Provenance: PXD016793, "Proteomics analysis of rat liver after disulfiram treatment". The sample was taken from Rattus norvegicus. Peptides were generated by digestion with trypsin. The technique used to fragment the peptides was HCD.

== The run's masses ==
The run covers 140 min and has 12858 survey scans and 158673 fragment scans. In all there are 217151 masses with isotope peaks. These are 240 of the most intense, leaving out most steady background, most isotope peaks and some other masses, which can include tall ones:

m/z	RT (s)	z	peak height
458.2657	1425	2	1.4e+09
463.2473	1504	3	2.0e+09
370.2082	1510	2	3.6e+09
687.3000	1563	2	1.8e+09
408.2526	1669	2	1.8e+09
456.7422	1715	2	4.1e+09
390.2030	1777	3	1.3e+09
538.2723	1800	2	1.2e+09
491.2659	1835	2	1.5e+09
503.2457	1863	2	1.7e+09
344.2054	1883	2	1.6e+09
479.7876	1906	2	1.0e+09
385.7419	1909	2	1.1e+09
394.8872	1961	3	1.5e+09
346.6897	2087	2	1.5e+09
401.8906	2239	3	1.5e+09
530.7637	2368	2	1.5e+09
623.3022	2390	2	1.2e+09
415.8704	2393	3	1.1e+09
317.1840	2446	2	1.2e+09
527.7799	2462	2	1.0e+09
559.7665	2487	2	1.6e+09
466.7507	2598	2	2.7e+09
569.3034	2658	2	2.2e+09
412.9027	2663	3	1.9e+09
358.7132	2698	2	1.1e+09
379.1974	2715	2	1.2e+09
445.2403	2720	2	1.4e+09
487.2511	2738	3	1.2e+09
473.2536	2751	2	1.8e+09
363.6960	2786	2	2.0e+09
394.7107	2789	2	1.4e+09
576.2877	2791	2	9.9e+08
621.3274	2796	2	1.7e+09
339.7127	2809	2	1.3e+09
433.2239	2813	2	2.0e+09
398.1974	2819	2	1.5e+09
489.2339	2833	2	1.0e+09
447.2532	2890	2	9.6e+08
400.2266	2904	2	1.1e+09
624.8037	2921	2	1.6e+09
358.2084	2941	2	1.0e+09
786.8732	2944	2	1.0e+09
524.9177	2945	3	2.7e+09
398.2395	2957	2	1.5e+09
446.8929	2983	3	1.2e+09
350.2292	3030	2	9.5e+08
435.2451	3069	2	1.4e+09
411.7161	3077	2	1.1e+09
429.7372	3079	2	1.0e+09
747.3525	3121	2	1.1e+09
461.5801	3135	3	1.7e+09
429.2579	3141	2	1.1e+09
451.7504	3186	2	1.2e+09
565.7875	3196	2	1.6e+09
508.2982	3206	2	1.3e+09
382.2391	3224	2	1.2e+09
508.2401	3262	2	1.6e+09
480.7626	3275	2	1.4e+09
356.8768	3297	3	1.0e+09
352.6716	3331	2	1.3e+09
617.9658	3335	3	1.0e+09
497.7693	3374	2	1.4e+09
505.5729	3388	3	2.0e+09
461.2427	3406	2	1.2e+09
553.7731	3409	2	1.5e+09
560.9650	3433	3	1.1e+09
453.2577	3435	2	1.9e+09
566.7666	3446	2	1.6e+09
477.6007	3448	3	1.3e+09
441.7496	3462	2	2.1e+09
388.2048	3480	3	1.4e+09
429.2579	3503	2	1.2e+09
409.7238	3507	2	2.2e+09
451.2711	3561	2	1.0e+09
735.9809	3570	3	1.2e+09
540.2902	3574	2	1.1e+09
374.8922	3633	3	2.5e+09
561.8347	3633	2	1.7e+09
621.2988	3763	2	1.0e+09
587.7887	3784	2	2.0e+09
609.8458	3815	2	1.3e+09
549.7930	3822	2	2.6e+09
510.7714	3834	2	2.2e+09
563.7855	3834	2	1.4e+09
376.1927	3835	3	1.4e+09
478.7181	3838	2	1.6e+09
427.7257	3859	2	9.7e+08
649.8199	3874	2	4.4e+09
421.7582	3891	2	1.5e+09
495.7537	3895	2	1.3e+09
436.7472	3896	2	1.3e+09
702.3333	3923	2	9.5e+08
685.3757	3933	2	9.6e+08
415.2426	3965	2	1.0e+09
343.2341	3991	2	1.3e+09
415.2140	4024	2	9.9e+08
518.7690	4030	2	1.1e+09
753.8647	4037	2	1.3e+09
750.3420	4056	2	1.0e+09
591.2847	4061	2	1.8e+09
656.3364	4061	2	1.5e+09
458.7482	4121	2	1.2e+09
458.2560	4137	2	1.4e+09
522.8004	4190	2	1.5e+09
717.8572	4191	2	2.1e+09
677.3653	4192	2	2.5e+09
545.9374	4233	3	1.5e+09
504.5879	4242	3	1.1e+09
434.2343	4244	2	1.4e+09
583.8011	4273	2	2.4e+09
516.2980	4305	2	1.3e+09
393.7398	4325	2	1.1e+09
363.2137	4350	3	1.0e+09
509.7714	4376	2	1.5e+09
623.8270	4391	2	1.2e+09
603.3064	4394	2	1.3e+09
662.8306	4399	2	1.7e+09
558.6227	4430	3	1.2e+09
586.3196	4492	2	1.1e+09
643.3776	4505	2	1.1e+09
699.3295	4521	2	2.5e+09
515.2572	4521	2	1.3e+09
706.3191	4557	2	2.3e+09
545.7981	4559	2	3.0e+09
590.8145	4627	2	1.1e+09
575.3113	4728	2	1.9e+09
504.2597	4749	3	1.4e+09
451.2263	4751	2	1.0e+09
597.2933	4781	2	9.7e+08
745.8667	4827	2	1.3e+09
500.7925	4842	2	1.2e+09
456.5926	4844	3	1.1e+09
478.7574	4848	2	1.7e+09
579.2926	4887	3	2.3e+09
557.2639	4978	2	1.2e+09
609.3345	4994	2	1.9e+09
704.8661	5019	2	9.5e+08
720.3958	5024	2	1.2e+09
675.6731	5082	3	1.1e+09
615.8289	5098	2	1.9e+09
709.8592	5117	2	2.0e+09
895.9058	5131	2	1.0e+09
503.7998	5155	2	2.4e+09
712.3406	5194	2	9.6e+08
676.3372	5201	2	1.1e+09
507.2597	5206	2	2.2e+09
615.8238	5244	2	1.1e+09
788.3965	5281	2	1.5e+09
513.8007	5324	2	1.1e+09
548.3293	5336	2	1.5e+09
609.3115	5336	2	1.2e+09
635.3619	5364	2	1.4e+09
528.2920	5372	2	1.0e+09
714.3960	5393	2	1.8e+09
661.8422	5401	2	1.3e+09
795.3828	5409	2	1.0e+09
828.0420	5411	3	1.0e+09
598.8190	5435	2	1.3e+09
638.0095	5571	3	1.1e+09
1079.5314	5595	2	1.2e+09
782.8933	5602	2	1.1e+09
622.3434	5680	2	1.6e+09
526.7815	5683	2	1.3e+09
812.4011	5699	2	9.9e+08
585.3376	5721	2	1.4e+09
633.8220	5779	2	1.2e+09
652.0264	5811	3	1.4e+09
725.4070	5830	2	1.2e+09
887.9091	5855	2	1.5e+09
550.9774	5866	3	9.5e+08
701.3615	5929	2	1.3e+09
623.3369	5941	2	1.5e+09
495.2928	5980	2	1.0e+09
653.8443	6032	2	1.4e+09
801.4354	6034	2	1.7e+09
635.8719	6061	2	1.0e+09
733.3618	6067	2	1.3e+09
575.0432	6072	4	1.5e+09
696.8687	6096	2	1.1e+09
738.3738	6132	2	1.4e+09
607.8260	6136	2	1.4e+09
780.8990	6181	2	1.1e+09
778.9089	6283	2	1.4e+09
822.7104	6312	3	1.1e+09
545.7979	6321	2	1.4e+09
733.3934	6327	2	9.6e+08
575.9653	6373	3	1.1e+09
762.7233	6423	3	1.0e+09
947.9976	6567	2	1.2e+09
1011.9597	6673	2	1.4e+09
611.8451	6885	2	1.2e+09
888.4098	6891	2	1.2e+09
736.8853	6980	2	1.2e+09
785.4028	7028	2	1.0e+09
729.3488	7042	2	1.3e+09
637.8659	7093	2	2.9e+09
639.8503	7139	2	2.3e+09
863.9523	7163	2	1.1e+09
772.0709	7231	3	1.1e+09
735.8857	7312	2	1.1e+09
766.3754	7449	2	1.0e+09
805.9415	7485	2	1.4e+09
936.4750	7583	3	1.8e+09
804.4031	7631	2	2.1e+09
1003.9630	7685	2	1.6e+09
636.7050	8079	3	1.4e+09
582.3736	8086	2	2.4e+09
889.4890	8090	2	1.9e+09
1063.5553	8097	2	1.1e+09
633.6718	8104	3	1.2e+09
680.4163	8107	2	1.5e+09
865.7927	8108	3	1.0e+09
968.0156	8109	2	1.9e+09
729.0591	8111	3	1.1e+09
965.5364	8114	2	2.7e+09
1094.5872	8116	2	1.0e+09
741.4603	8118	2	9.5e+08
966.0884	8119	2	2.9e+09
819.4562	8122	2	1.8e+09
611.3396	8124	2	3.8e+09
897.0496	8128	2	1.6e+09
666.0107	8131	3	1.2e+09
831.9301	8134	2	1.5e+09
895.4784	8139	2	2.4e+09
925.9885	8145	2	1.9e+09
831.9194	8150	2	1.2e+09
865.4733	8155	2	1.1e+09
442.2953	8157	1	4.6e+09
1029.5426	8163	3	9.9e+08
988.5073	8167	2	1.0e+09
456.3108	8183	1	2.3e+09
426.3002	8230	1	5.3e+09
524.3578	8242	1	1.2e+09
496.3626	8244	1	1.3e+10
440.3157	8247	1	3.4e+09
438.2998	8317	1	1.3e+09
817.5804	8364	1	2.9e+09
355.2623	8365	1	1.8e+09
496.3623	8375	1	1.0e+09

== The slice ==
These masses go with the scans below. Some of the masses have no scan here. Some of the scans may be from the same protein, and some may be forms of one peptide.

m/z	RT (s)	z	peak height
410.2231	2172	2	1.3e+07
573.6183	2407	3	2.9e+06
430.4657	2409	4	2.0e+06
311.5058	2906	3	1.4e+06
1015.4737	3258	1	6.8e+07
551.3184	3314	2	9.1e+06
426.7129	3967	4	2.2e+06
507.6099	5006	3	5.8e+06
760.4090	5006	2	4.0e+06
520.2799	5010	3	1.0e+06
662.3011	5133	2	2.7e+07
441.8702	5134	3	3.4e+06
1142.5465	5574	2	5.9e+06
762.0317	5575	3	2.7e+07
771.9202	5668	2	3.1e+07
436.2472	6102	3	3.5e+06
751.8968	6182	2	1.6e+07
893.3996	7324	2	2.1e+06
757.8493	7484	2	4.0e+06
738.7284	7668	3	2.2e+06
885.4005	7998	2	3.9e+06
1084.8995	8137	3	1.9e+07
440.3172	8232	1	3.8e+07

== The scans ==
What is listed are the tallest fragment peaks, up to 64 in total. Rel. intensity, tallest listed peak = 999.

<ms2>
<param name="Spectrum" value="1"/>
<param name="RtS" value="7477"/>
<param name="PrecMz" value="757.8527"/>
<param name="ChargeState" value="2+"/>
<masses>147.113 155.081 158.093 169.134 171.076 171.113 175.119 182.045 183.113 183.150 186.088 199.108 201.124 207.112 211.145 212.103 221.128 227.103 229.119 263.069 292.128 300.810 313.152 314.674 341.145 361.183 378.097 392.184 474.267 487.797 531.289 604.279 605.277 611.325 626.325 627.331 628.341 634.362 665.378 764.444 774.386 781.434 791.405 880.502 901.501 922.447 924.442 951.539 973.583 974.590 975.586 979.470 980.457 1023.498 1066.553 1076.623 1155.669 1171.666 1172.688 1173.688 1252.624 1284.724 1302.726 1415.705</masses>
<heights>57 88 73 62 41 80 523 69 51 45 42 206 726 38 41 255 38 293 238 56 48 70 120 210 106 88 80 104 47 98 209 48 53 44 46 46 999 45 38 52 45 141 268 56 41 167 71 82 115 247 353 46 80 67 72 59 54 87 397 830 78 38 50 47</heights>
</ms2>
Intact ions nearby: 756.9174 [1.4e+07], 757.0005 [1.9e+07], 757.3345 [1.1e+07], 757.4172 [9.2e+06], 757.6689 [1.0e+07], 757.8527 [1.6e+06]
Identified fragments:
175.119 → y1
634.362 → y5
781.434 → y6
880.502 → y7
951.539 → y8
1066.553 → y9
1252.624 → y11
263.069 → b2
378.097 → b3
158.093 → y1-NH3
Peptide call: DM(+15.99)DADAVFAFQLR (confidence 90%)
Protein: 3'-phosphoadenosine 5'-phosphosulfate synthase 2 (Papss2, F7FL77)

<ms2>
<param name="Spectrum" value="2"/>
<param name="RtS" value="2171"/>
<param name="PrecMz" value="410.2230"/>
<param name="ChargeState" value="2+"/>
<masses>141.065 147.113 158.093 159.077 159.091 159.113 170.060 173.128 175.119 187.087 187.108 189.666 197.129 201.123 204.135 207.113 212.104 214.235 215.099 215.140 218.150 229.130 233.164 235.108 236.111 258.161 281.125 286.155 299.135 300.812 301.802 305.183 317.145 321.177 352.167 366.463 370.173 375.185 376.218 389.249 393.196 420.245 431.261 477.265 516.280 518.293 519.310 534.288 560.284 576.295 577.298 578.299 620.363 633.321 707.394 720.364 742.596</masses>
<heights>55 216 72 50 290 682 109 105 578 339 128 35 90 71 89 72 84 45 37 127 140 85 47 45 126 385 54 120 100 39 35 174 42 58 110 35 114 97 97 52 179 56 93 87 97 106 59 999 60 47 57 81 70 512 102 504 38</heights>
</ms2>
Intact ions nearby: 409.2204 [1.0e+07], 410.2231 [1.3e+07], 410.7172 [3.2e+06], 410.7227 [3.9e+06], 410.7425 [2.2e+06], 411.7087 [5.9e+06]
Identified fragments:
147.113 → y1
218.150 → y2
305.183 → y3
376.218 → y4
477.265 → y5
534.288 → y6
720.364 → y7
286.155 → b2
201.123 → y2-NH3
516.280 → y6-H2O
258.161 → a2
317.145 → int(GTAS)
159.091 → imm W
Peptide call: VWGTASAK (confidence 99%)
Protein: 3'-phosphoadenosine 5'-phosphosulfate synthase 2 (Papss2, F7FL77)

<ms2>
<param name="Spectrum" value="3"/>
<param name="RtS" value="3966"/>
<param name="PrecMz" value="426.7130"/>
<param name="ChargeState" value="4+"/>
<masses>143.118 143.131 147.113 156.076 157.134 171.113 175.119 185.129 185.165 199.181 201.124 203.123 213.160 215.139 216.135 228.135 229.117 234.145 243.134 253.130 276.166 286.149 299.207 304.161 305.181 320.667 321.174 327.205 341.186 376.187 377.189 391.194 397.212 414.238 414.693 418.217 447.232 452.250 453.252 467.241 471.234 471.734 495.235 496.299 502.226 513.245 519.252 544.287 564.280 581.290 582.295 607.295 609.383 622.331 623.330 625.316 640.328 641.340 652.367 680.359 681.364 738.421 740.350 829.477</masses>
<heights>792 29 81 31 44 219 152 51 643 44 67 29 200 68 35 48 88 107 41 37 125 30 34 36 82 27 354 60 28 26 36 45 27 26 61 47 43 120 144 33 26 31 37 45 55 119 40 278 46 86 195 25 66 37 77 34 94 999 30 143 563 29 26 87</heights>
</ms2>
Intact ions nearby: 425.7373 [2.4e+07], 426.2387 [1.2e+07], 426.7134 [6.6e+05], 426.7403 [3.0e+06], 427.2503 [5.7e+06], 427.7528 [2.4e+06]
Identified fragments:
175.119 → y1
276.166 → y2
391.194 → y3
519.252 → y4
414.693 → b8(2+)
471.234 → b9(2+)
502.226 → y4-NH3
471.734 → b9(2+) M+1
Peptide call: NPVHN(+0.98)GHALLMQDTR (confidence 55%); alternatively N(+0.98)PVHNGHALLMQDTR (confidence 15%)
Localization is not certain.
Protein: 3'-phosphoadenosine 5'-phosphosulfate synthase 2 (Papss2, F7FL77), if the peptide is right

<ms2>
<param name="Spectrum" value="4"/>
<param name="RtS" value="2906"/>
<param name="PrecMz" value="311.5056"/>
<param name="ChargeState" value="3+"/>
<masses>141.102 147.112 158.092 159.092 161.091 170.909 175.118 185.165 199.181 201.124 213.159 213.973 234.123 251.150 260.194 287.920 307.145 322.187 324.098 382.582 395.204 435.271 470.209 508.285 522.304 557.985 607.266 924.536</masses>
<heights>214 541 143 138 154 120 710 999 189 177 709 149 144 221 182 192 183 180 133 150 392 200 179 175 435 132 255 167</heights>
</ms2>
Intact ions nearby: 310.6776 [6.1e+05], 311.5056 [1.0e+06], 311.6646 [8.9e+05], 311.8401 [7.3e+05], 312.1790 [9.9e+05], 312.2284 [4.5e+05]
Identified fragments:
147.112 → y1
307.145 → y2
470.209 → y3
607.266 → y4
213.159 → b2
185.165 → a2
Peptide call: LVLHYC(+57.02)K (confidence 99%)
Protein: Ubiquitin-like protein ATG12 (Atg12, Q2TBJ5)

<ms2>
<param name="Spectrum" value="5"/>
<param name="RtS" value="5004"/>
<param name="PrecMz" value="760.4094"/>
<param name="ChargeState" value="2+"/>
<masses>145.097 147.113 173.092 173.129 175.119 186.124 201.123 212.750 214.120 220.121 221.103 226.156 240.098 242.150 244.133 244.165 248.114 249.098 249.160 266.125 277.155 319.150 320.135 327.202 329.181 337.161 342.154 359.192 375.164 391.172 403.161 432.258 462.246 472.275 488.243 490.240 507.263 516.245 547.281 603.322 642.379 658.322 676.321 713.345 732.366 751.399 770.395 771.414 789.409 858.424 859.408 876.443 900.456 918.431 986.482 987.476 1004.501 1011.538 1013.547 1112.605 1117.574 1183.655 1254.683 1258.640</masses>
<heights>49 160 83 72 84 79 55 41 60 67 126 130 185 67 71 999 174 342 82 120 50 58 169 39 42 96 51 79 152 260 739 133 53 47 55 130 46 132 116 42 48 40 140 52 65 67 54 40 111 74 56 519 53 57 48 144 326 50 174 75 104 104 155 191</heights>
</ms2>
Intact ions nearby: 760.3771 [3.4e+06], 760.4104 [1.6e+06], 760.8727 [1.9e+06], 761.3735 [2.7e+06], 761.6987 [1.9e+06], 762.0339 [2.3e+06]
Identified fragments:
147.113 → y1
244.165 → y2
359.192 → y3
472.275 → y4
642.379 → y6
771.414 → y7
900.456 → y8
1013.547 → y9
1112.605 → y10
1183.655 → y11
1254.683 → y12
266.125 → b2
337.161 → b3
507.263 → b5
226.156 → y2-H2O
248.114 → b2-H2O
249.098 → b2-NH3
319.150 → b3-H2O
320.135 → b3-NH3
391.172 → b4-NH3
490.240 → b5-NH3
603.322 → b6-NH3
732.366 → b7-NH3
918.431 → b9-NH3
1258.640 → b12-H2O
751.399 → parent-H2O(2+)
242.150 → int(AAV)
Peptide call: QHAAVLEEGILDPK (confidence 99%)
Protein: 3'-phosphoadenosine 5'-phosphosulfate synthase 2 (Papss2, F7FL77)

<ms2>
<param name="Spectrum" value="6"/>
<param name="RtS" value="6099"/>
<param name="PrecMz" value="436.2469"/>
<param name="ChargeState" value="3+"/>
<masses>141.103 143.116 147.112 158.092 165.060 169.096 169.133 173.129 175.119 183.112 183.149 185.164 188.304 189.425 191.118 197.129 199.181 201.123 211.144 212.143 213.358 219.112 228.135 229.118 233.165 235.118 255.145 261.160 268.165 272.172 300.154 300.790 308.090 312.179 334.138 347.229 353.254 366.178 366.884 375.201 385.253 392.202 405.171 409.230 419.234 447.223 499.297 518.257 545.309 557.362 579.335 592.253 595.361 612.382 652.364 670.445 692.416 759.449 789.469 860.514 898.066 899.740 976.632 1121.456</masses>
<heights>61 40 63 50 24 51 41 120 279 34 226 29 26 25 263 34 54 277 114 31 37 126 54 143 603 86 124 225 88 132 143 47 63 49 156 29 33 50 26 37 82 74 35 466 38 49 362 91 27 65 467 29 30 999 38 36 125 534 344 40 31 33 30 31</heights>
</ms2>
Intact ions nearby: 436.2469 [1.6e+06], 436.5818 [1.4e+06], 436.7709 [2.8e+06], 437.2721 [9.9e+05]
Identified fragments:
175.119 → y1
312.179 → y2
409.230 → y3
579.335 → y5
692.416 → y6
789.469 → y7
860.514 → y8
219.112 → b2
334.138 → b3
447.223 → b4
518.257 → b5
158.092 → y1-NH3
392.202 → y3-NH3
191.118 → a2
268.165 → int(PIG)
300.154 → int(ADL)
Peptide call: FADLAPIGLPHR (confidence 99%)
Protein: Cytochrome P450 2B2 (Cyp2b2, P04167)

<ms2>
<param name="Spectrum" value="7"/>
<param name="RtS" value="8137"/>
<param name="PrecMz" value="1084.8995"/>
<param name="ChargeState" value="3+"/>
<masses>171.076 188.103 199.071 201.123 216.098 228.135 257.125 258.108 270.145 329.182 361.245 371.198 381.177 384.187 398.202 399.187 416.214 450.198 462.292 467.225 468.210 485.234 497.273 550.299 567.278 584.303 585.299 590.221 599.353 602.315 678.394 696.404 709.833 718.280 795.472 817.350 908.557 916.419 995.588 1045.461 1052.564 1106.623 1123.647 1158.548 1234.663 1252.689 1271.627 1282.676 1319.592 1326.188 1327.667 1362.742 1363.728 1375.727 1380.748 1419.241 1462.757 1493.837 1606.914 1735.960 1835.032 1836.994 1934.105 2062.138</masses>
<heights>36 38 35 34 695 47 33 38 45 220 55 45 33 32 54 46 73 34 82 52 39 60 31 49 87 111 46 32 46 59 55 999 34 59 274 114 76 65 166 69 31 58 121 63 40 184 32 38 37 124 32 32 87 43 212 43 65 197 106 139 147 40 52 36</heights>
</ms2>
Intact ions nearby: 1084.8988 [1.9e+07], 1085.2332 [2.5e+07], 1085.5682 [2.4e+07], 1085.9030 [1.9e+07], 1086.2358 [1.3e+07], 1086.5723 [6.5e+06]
Identified fragments:
361.245 → y3
462.292 → y4
599.353 → y5
696.404 → y6
795.472 → y7
908.557 → y8
995.588 → y9
1123.647 → y10
1252.689 → y11
1380.748 → y12
1493.837 → y13
1606.914 → y14
1735.960 → y15
1835.032 → y16
1934.105 → y17
2062.138 → y18
1282.676 → y22(2+)
1326.188 → y23(2+)
1375.727 → y24(2+)
1419.241 → y25(2+)
1462.757 → y26(2+)
216.098 → b2
329.182 → b3
416.214 → b4
602.315 → b6
1319.592 → b12
678.394 → y6-H2O
1106.623 → y10-NH3
1362.742 → y12-H2O
1363.728 → y12-NH3
199.071 → b2-NH3
398.202 → b4-H2O
399.187 → b4-NH3
485.234 → b5-H2O
584.303 → b6-H2O
1045.461 → b10-H2O
188.103 → a2
201.123 → int(LS)
228.135 → int(NL)
257.125 → int(QQ)
258.108 → int(QE)
550.299 → int(PHTTI)
Peptide call: TNLSSVSDC(+57.02)VQQVVELLQEQSIVPHTTIK (confidence 99%)
Protein: 3'-phosphoadenosine 5'-phosphosulfate synthase 2 (Papss2, F7FL77)

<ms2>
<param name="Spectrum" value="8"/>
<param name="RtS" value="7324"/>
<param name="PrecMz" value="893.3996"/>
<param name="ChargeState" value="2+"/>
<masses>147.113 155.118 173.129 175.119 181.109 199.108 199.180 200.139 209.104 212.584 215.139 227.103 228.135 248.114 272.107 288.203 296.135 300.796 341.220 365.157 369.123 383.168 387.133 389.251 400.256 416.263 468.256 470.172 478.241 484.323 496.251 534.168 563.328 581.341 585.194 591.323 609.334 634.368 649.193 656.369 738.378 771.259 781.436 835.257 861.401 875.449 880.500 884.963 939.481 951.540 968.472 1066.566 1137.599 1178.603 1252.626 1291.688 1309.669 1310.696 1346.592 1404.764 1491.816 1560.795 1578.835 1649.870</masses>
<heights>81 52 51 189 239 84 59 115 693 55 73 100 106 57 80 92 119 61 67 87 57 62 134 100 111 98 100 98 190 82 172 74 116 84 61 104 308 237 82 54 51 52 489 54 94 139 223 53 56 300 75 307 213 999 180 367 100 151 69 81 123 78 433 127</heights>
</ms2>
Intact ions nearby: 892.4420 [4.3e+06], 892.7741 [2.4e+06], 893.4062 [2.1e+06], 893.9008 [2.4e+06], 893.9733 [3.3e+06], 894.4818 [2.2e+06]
Against scan 1, the neutral mass is about 271.09 Da heavier. Shared peaks include scan 1's y1, y5, y6, y7, y8, y9 and y11. Moved by the same mass: scan 1's b2 to 534.168 (b4 here), b3 to 649.193 (b5 here).
Identified fragments:
175.119 → y1
288.203 → y2
416.263 → y3
563.328 → y4
634.368 → y5
781.436 → y6
880.500 → y7
951.540 → y8
1066.566 → y9
1137.599 → y10
1252.626 → y11
272.107 → b2
387.133 → b3
534.168 → b4
649.193 → b5
835.257 → b7
369.123 → b3-H2O
470.172 → b4-CH4SO
585.194 → b5-CH4SO
771.259 → b7-CH4SO
861.401 → parent-CH4SO(2+)
Peptide call: C(+39.99)KDM(+15.99)DADAVFAFQLR (confidence 75%)
Protein: 3'-phosphoadenosine 5'-phosphosulfate synthase 2 (Papss2, F7FL77), if the peptide is right

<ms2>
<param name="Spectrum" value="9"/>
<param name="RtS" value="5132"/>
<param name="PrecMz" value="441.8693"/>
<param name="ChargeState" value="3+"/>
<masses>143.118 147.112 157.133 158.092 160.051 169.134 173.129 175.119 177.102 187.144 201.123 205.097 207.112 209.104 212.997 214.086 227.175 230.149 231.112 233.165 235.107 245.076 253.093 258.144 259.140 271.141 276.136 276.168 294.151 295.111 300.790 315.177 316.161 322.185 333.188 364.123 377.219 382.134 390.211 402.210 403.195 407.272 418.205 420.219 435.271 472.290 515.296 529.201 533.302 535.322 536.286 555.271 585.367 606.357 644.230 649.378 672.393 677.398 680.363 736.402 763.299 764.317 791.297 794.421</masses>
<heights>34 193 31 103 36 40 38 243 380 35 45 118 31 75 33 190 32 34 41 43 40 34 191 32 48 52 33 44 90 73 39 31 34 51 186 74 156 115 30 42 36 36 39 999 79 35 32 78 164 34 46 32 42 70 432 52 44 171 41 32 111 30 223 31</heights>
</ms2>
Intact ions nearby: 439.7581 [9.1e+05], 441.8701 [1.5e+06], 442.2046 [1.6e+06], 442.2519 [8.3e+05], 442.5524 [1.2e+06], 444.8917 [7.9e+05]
Identified fragments:
175.119 → y1
276.168 → y2
333.188 → y3
420.219 → y4
533.302 → y5
680.363 → y6
253.093 → b2
382.134 → b3
529.201 → b4
644.230 → b5
791.297 → b6
158.092 → y1-NH3
259.140 → y2-NH3
315.177 → y3-H2O
316.161 → y3-NH3
402.210 → y4-H2O
403.195 → y4-NH3
515.296 → y5-H2O
364.123 → b3-H2O
763.299 → a6
173.129 → int(IS-CO)
201.123 → int(IS)
245.076 → int(DE)
258.144 → int(ISG)
Peptide call: HDEFDFISGTR (confidence 99%)
Protein: 3'-phosphoadenosine 5'-phosphosulfate synthase 2 (Papss2, F7FL77)

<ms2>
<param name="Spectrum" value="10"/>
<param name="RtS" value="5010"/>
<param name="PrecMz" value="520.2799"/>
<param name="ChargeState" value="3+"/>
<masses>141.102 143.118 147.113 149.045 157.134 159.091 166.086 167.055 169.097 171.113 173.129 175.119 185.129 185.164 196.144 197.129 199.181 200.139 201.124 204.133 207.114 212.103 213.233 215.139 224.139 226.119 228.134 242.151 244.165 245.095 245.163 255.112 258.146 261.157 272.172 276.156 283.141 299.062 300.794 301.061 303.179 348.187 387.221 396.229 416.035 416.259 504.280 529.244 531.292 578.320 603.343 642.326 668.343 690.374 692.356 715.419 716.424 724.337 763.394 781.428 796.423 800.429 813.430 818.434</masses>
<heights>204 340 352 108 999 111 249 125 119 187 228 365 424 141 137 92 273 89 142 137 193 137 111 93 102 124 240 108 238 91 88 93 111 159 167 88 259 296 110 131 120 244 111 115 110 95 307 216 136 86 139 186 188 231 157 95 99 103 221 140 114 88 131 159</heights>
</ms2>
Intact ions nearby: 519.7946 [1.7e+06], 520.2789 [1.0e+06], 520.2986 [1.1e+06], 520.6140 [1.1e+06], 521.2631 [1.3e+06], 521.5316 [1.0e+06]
Identified fragments:
147.113 → y1
204.133 → y2
261.157 → y3
348.187 → y4
504.280 → y6
603.343 → y7
690.374 → y8
818.434 → y9
529.244 → b5
642.326 → b6
166.086 → y4-NH3(2+)
800.429 → y9-H2O
283.141 → int(PNA)
Peptide call: VM(+15.99)PNAIVQSVGVSGGK (confidence 98%)
Protein: Apoptosis-inducing factor 1, mitochondrial (Aifm1, Q9JM53)

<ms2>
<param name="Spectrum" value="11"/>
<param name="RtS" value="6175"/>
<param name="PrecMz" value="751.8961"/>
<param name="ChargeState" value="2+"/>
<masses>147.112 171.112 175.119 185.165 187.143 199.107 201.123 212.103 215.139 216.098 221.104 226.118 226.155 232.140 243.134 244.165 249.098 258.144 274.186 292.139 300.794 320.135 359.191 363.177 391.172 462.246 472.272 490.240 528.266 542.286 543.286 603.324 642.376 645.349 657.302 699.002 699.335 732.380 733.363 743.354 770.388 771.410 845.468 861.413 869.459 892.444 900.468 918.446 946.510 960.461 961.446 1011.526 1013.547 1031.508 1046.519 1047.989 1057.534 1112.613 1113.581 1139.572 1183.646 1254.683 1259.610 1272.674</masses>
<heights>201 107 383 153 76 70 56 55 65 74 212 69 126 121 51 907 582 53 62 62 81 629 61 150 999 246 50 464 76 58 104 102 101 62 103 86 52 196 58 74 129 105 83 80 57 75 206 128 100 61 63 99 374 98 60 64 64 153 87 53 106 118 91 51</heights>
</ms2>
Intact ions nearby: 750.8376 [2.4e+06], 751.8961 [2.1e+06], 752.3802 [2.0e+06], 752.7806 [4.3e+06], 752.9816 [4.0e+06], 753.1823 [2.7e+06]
Against scan 5, the neutral mass is about 17.03 Da lighter. The peaks in common include that scan's y4, y6, y7, y8, y9, y10, y11 and y12. Moved by the same mass: that scan's b2 to 249.098, b3 to 320.135, b5 to 490.240.
Identified fragments:
147.112 → y1
244.165 → y2
359.191 → y3
472.272 → y4
642.376 → y6
771.410 → y7
900.468 → y8
1013.547 → y9
1112.613 → y10
1183.646 → y11
1254.683 → y12
249.098 → b2
320.135 → b3
391.172 → b4
490.240 → b5
603.324 → b6
732.380 → b7
861.413 → b8
918.446 → b9
1031.508 → b10
1259.610 → b12
226.155 → y2-H2O
221.104 → a2
292.139 → a3
363.177 → a4
462.246 → a5
171.112 → int(AV)
215.139 → int(LE-CO)
243.134 → int(LE)
Peptide call: (-17.03)-QHAAVLEEGILDPK (confidence 99%)
Protein: 3'-phosphoadenosine 5'-phosphosulfate synthase 2 (Papss2, F7FL77)

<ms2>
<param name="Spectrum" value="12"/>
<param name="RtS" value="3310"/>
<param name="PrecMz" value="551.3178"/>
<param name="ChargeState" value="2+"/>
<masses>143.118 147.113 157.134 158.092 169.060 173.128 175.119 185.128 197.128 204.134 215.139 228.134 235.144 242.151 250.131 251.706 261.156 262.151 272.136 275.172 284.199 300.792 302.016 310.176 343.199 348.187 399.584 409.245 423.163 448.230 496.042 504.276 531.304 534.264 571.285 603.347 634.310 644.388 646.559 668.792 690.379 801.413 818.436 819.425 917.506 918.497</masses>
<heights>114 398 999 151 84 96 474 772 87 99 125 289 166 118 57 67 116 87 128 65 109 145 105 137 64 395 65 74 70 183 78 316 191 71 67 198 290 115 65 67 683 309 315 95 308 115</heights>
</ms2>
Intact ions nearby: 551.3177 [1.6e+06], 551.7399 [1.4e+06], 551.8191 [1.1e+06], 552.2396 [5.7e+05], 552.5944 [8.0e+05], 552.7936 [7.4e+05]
Relative to scan 10, this peptide measures about 457.20 Da lighter. Shared peaks include scan 10's y1, y2, y3, y4, y6, y7, y8 and y9. Moved by the same mass: scan 10's b6 to 185.128 (b2 here).
Identified fragments:
147.113 → y1
204.134 → y2
261.156 → y3
348.187 → y4
504.276 → y6
603.347 → y7
690.379 → y8
818.436 → y9
917.506 → y10
185.128 → b2
284.199 → b3
801.413 → y9-NH3
157.134 → a2
228.134 → int(VQ)
343.199 → int(SVGV)
Peptide call: AIVQSVGVSGGK (confidence 99%)
Protein: Apoptosis-inducing factor 1, mitochondrial (Aifm1, Q9JM53)

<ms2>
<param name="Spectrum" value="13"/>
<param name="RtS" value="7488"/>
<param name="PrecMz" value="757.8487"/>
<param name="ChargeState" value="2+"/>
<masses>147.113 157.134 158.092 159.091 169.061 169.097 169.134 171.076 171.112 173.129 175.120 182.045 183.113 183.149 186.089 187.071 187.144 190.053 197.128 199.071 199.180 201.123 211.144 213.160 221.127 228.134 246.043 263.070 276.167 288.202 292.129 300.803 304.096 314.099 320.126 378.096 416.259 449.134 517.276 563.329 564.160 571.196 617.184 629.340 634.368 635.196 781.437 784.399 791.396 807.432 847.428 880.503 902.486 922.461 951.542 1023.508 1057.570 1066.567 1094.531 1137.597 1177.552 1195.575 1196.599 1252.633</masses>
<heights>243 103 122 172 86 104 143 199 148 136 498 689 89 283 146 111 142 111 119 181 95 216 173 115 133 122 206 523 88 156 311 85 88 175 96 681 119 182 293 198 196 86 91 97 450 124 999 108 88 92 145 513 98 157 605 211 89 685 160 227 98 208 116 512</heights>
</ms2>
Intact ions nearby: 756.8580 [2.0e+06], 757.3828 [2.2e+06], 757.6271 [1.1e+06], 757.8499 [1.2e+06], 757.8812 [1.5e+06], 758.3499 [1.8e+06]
Same precursor as scan 1 and at about the same time. Recurring here: scan 1's b3, y1, y5, y6, y7, y8, y9 and y11.
Identified fragments:
175.120 → y1
288.202 → y2
416.259 → y3
563.329 → y4
634.368 → y5
781.437 → y6
880.503 → y7
951.542 → y8
1066.567 → y9
1137.597 → y10
1252.633 → y11
263.070 → b2
378.096 → b3
449.134 → b4
564.160 → b5
635.196 → b6
158.092 → y1-NH3
199.071 → b2-CH4SO
314.099 → b3-CH4SO
571.196 → b6-CH4SO
617.184 → b6-H2O
171.112 → int(AV)
187.071 → int(DA)
Peptide call: DM(+15.99)DADAVFAFQLR (confidence 99%)
Protein: 3'-phosphoadenosine 5'-phosphosulfate synthase 2 (Papss2, F7FL77)

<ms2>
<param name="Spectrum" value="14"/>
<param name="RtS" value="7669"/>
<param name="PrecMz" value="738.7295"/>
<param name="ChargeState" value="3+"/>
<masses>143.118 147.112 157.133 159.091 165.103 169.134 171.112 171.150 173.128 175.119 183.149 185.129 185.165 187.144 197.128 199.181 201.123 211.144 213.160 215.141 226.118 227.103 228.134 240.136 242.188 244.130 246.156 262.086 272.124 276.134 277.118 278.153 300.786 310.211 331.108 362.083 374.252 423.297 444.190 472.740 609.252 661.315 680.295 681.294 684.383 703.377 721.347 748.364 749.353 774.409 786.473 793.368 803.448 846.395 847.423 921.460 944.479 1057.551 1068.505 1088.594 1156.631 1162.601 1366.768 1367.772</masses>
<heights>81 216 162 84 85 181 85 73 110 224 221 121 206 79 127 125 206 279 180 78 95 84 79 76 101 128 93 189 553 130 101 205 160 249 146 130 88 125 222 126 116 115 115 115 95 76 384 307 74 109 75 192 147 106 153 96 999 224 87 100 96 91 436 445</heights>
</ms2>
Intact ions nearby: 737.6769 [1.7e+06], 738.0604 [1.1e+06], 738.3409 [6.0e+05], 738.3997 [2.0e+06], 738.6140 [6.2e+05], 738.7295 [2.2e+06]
Identified fragments:
175.119 → y1
246.156 → y2
374.252 → y3
661.315 → y6
748.364 → y7
847.423 → y8
944.479 → y9
472.740 → y9(2+)
1057.551 → y10
1156.631 → y11
1366.768 → y13
272.124 → b3
846.395 → b8
244.130 → a3
310.211 → int(PIV)
423.297 → int(IPIV)
1367.772 → y13 M+1
Peptide call: DGVINM(+15.99)SIPIVLPVSGDDKAR as its M+2 isotope (confidence 99%)
Protein: 3'-phosphoadenosine 5'-phosphosulfate synthase 2 (Papss2, F7FL77)

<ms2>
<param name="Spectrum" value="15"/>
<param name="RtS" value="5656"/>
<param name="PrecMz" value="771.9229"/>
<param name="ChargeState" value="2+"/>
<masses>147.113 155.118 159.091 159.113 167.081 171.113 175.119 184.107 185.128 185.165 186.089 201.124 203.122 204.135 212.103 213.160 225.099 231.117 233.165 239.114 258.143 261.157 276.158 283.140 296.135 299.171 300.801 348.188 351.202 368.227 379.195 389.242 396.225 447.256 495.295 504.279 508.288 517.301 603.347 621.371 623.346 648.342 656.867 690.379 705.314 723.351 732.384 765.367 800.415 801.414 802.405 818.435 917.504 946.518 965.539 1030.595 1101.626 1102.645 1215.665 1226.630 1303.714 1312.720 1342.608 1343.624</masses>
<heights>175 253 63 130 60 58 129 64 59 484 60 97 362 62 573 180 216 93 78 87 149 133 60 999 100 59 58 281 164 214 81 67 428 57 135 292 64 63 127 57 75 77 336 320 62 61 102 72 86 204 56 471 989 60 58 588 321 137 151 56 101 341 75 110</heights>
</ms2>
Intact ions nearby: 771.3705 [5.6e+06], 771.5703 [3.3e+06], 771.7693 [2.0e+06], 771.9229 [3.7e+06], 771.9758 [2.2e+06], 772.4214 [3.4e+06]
Compared with scan 10, the neutral mass is about 15.99 Da lighter. The peaks in common include scan 10's y1, y2, y3, y4, y6, y7, y8 and y9.
Identified fragments:
147.113 → y1
204.135 → y2
261.157 → y3
348.188 → y4
447.256 → y5
504.279 → y6
603.347 → y7
690.379 → y8
818.435 → y9
917.504 → y10
1030.595 → y11
1101.626 → y12
1215.665 → y13
1312.720 → y14
656.867 → y14(2+)
231.117 → b2
801.414 → y9-NH3
203.122 → a2
184.107 → int(PN-CO)
185.128 → int(AI)
185.165 → int(IV-CO)
186.089 → int(NA)
212.103 → int(PN)
213.160 → int(IV)
283.140 → int(PNA)
299.171 → int(NAI)
396.225 → int(PNAI)
495.295 → int(PNAIV)
Peptide call: VMPNAIVQSVGVSGGK (confidence 99%)
Protein: Apoptosis-inducing factor 1, mitochondrial (Aifm1, Q9JM53)

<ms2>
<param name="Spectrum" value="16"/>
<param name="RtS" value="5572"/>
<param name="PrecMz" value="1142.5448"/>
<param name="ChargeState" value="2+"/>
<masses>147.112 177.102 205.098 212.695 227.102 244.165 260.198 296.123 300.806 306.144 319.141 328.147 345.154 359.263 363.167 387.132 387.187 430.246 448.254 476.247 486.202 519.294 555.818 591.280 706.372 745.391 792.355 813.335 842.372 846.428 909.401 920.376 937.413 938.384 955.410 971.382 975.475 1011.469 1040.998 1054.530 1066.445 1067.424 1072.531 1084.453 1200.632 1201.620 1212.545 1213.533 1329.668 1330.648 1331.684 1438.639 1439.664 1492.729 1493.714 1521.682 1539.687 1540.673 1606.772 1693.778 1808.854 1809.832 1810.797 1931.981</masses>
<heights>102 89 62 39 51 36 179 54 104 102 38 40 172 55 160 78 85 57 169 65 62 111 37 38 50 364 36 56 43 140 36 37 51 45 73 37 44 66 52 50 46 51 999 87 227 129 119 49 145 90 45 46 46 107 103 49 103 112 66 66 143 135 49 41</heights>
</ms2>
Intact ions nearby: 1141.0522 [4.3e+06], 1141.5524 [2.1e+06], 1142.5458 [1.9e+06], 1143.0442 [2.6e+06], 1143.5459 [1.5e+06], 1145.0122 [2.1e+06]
Identified fragments:
147.112 → y1
260.198 → y2
359.263 → y3
519.294 → y4
745.391 → y6
846.428 → y7
975.475 → y8
1072.531 → y9
1200.632 → y10
1329.668 → y11
1492.729 → y12
1606.772 → y13
1693.778 → y14
1808.854 → y15
205.098 → b2
306.144 → b3
363.167 → b4
476.247 → b5
591.280 → b6
792.355 → b8
955.410 → b9
1084.453 → b10
1212.545 → b11
1438.639 → b13
1539.687 → b14
1054.530 → y9-H2O
345.154 → b4-H2O
937.413 → b9-H2O
938.384 → b9-NH3
1066.445 → b10-H2O
1067.424 → b10-NH3
1521.682 → b14-H2O
177.102 → a2
448.254 → a5
227.102 → int(PE)
328.147 → int(PET)
387.132 → int(PEC(+57.02))
387.187 → int(TGID)
486.202 → int(PEC(+57.02)V)
Peptide call: GFTGIDSNYEKPETPEC(+57.02)VLK (confidence 99%)
Protein: 3'-phosphoadenosine 5'-phosphosulfate synthase 2 (Papss2, F7FL77)

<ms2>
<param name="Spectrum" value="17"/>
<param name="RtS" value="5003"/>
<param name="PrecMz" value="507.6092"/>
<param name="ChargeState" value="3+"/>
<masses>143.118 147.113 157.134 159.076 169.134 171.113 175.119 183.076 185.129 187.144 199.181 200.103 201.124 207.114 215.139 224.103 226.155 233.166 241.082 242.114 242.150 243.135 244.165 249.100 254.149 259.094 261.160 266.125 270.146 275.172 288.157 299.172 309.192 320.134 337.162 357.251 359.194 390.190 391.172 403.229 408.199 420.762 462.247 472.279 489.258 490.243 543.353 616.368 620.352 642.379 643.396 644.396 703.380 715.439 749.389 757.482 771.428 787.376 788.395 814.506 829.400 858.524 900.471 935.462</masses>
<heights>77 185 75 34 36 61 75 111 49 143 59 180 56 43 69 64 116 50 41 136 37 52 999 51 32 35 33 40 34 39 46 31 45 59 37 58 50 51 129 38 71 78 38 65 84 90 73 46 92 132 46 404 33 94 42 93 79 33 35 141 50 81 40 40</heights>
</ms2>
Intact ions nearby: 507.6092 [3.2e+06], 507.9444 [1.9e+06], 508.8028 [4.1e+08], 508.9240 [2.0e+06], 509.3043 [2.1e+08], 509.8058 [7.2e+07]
Identified fragments:
147.113 → y1
244.165 → y2
359.194 → y3
472.279 → y4
642.379 → y6
771.428 → y7
900.471 → y8
266.125 → b2
337.162 → b3
408.199 → b4
620.352 → b6
749.389 → b7
935.462 → b9
226.155 → y2-H2O
249.100 → b2-NH3
320.134 → b3-NH3
390.190 → b4-H2O
391.172 → b4-NH3
489.258 → b5-H2O
490.243 → b5-NH3
143.118 → int(AV-CO)
171.113 → int(AV)
215.139 → int(LE-CO)
241.082 → int(EE-H2O)
242.150 → int(AAV)
243.135 → int(LE)
259.094 → int(EE)
Peptide call: QHAAVLEEGILDPK as its M+1 isotope (confidence 99%)
Protein: 3'-phosphoadenosine 5'-phosphosulfate synthase 2 (Papss2, F7FL77)

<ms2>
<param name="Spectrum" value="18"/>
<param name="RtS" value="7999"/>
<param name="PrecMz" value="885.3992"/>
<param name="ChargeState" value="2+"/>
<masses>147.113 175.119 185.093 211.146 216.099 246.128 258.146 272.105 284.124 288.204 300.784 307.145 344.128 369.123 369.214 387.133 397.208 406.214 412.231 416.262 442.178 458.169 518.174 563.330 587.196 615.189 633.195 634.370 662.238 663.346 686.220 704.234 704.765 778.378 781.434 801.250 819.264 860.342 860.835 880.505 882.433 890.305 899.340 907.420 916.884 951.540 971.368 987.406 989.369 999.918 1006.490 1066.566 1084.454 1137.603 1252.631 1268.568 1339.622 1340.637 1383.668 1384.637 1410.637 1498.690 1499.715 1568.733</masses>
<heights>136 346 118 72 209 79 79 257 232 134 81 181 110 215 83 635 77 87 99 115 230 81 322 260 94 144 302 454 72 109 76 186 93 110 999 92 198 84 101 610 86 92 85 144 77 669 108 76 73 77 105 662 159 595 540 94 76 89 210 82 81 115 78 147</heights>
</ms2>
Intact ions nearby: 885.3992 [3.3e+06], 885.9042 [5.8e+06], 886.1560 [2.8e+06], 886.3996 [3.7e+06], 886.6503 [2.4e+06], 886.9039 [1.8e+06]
Compared with scan 1, the neutral mass is about 255.09 Da heavier. Recurring here: scan 1's y1, y5, y6, y7, y8, y9 and y11. Shifted by that mass: that scan's b2 to 518.174 (b4 here), b3 to 633.195 (b5 here).
Identified fragments:
175.119 → y1
288.204 → y2
416.262 → y3
563.330 → y4
634.370 → y5
781.434 → y6
880.505 → y7
951.540 → y8
1066.566 → y9
1137.603 → y10
1252.631 → y11
1383.668 → y12
1498.690 → y13
272.105 → b2
387.133 → b3
518.174 → b4
633.195 → b5
704.234 → b6
819.264 → b7
890.305 → b8
989.369 → b9
369.123 → b3-H2O
615.189 → b5-H2O
686.220 → b6-H2O
801.250 → b7-H2O
971.368 → b9-H2O
Peptide call: C(+39.99)KDMDADAVFAFQLR (confidence 75%)
Protein: 3'-phosphoadenosine 5'-phosphosulfate synthase 2 (Papss2, F7FL77), if the peptide is right

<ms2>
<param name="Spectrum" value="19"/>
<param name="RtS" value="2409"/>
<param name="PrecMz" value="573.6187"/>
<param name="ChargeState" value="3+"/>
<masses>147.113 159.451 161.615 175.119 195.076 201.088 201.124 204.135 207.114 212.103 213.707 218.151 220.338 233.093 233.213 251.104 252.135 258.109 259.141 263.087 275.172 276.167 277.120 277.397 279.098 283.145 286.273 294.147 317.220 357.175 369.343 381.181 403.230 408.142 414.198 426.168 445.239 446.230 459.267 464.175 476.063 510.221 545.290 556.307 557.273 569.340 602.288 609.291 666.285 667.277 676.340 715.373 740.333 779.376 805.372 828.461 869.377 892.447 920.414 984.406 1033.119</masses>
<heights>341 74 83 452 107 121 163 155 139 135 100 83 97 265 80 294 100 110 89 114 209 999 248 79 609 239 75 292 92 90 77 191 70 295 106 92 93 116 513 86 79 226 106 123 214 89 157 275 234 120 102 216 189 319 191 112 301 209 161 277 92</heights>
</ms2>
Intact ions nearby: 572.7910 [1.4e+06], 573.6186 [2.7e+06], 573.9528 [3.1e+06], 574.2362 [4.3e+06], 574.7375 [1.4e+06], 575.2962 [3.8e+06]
Identified fragments:
175.119 → y1
276.167 → y2
666.285 → y5
779.376 → y6
892.447 → y7
212.103 → b2
414.198 → b8(2+)
259.141 → y2-NH3
602.288 → y5-CH4SO
715.373 → y6-CH4SO
381.181 → y6-H2O(2+)
828.461 → y7-CH4SO
195.076 → b2-NH3
294.147 → b3-NH3
Peptide call: NPVHNGHALLM(+15.99)QDTR (confidence 90%)
Protein: 3'-phosphoadenosine 5'-phosphosulfate synthase 2 (Papss2, F7FL77)
Likely interfering peptide: YDEMVESM(+15.99)K [z=2] - y1 147.113, b2 279.098, b3 408.142, y4 510.221, y5 609.291, y6 740.333, y7 869.377, y8 984.406

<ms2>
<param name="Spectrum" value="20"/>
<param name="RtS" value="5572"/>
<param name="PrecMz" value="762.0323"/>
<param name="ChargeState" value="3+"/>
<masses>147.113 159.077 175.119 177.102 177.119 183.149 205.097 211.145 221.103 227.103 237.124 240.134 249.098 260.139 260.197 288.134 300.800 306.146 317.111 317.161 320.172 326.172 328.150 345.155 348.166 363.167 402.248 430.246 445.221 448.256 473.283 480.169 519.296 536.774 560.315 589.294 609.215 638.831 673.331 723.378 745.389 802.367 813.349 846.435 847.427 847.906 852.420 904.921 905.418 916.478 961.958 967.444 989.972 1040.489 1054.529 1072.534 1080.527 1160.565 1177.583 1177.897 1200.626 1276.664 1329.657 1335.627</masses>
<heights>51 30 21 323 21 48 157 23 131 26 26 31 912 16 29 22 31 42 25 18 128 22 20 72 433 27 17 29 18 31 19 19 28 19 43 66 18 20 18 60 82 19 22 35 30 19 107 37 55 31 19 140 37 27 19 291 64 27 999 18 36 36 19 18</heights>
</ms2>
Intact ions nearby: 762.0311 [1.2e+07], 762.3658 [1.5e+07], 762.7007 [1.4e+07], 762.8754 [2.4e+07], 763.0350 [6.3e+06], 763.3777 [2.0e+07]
The same neutral mass as scan 16, in a different charge state and at about the same time. Recurring here: that scan's y1, y2, y4, y6, y7, y9, y10 and y11.
Identified fragments:
147.113 → y1
260.197 → y2
519.296 → y4
745.389 → y6
846.435 → y7
1072.534 → y9
536.774 → y9(2+)
1200.626 → y10
1329.657 → y11
904.921 → y15(2+)
989.972 → y17(2+)
1040.489 → y18(2+)
205.097 → b2
306.146 → b3
363.167 → b4
1054.529 → y9-H2O
288.134 → b3-H2O
345.155 → b4-H2O
177.102 → a2
317.111 → int(DSN)
328.150 → int(PET)
480.169 → int(DSNY)
905.418 → y15(2+) M+1
Peptide call: GFTGIDSNYEKPETPEC(+57.02)VLK (confidence 99%)
Protein: 3'-phosphoadenosine 5'-phosphosulfate synthase 2 (Papss2, F7FL77)

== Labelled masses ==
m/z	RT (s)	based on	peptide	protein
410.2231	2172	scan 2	VWGTASAK	Papss2
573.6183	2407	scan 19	NPVHNGHALLM(+15.99)QDTR	Papss2
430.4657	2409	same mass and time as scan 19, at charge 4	NPVHNGHALLM(+15.99)QDTR	Papss2
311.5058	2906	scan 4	LVLHYC(+57.02)K	Atg12
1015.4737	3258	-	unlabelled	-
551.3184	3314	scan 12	AIVQSVGVSGGK	Aifm1
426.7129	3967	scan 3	NPVHN(+0.98)GHALLMQDTR (uncertain)	Papss2, if the peptide is right
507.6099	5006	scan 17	QHAAVLEEGILDPK as its M+1 isotope	Papss2
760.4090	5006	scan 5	QHAAVLEEGILDPK	Papss2
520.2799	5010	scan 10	VM(+15.99)PNAIVQSVGVSGGK	Aifm1
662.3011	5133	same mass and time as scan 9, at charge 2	HDEFDFISGTR	Papss2
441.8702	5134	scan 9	HDEFDFISGTR	Papss2
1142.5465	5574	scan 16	GFTGIDSNYEKPETPEC(+57.02)VLK	Papss2
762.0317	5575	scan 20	GFTGIDSNYEKPETPEC(+57.02)VLK	Papss2
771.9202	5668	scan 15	VMPNAIVQSVGVSGGK	Aifm1
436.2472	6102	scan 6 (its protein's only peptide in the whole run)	FADLAPIGLPHR	Cyp2b2 (rests on one peptide)
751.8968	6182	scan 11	(-17.03)-QHAAVLEEGILDPK	Papss2
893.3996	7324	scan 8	C(+39.99)KDM(+15.99)DADAVFAFQLR (uncertain)	Papss2, if the peptide is right
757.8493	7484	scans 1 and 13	DM(+15.99)DADAVFAFQLR	Papss2
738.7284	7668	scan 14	DGVINM(+15.99)SIPIVLPVSGDDKAR as its M+2 isotope	Papss2
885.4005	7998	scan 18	C(+39.99)KDMDADAVFAFQLR (uncertain)	Papss2, if the peptide is right
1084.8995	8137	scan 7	TNLSSVSDC(+57.02)VQQVVELLQEQSIVPHTTIK	Papss2
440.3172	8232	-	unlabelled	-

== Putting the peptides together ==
- Scans 1, 2, 5, 7, 9, 11, 13, 14, 16, 17, 19 and 20: 8 peptides of 3'-phosphoadenosine 5'-phosphosulfate synthase 2 (Papss2, F7FL77). These scans cover residues 173-221, 293-313, 349-356, 403-430, 465-478 and 574-584 of its 619 residues. Scans 3, 8 and 18 may belong here too.
- Scans 10, 12 and 15: 2 peptides of Apoptosis-inducing factor 1, mitochondrial (Aifm1, Q9JM53). These scans cover residues 362-377 of its 612 residues.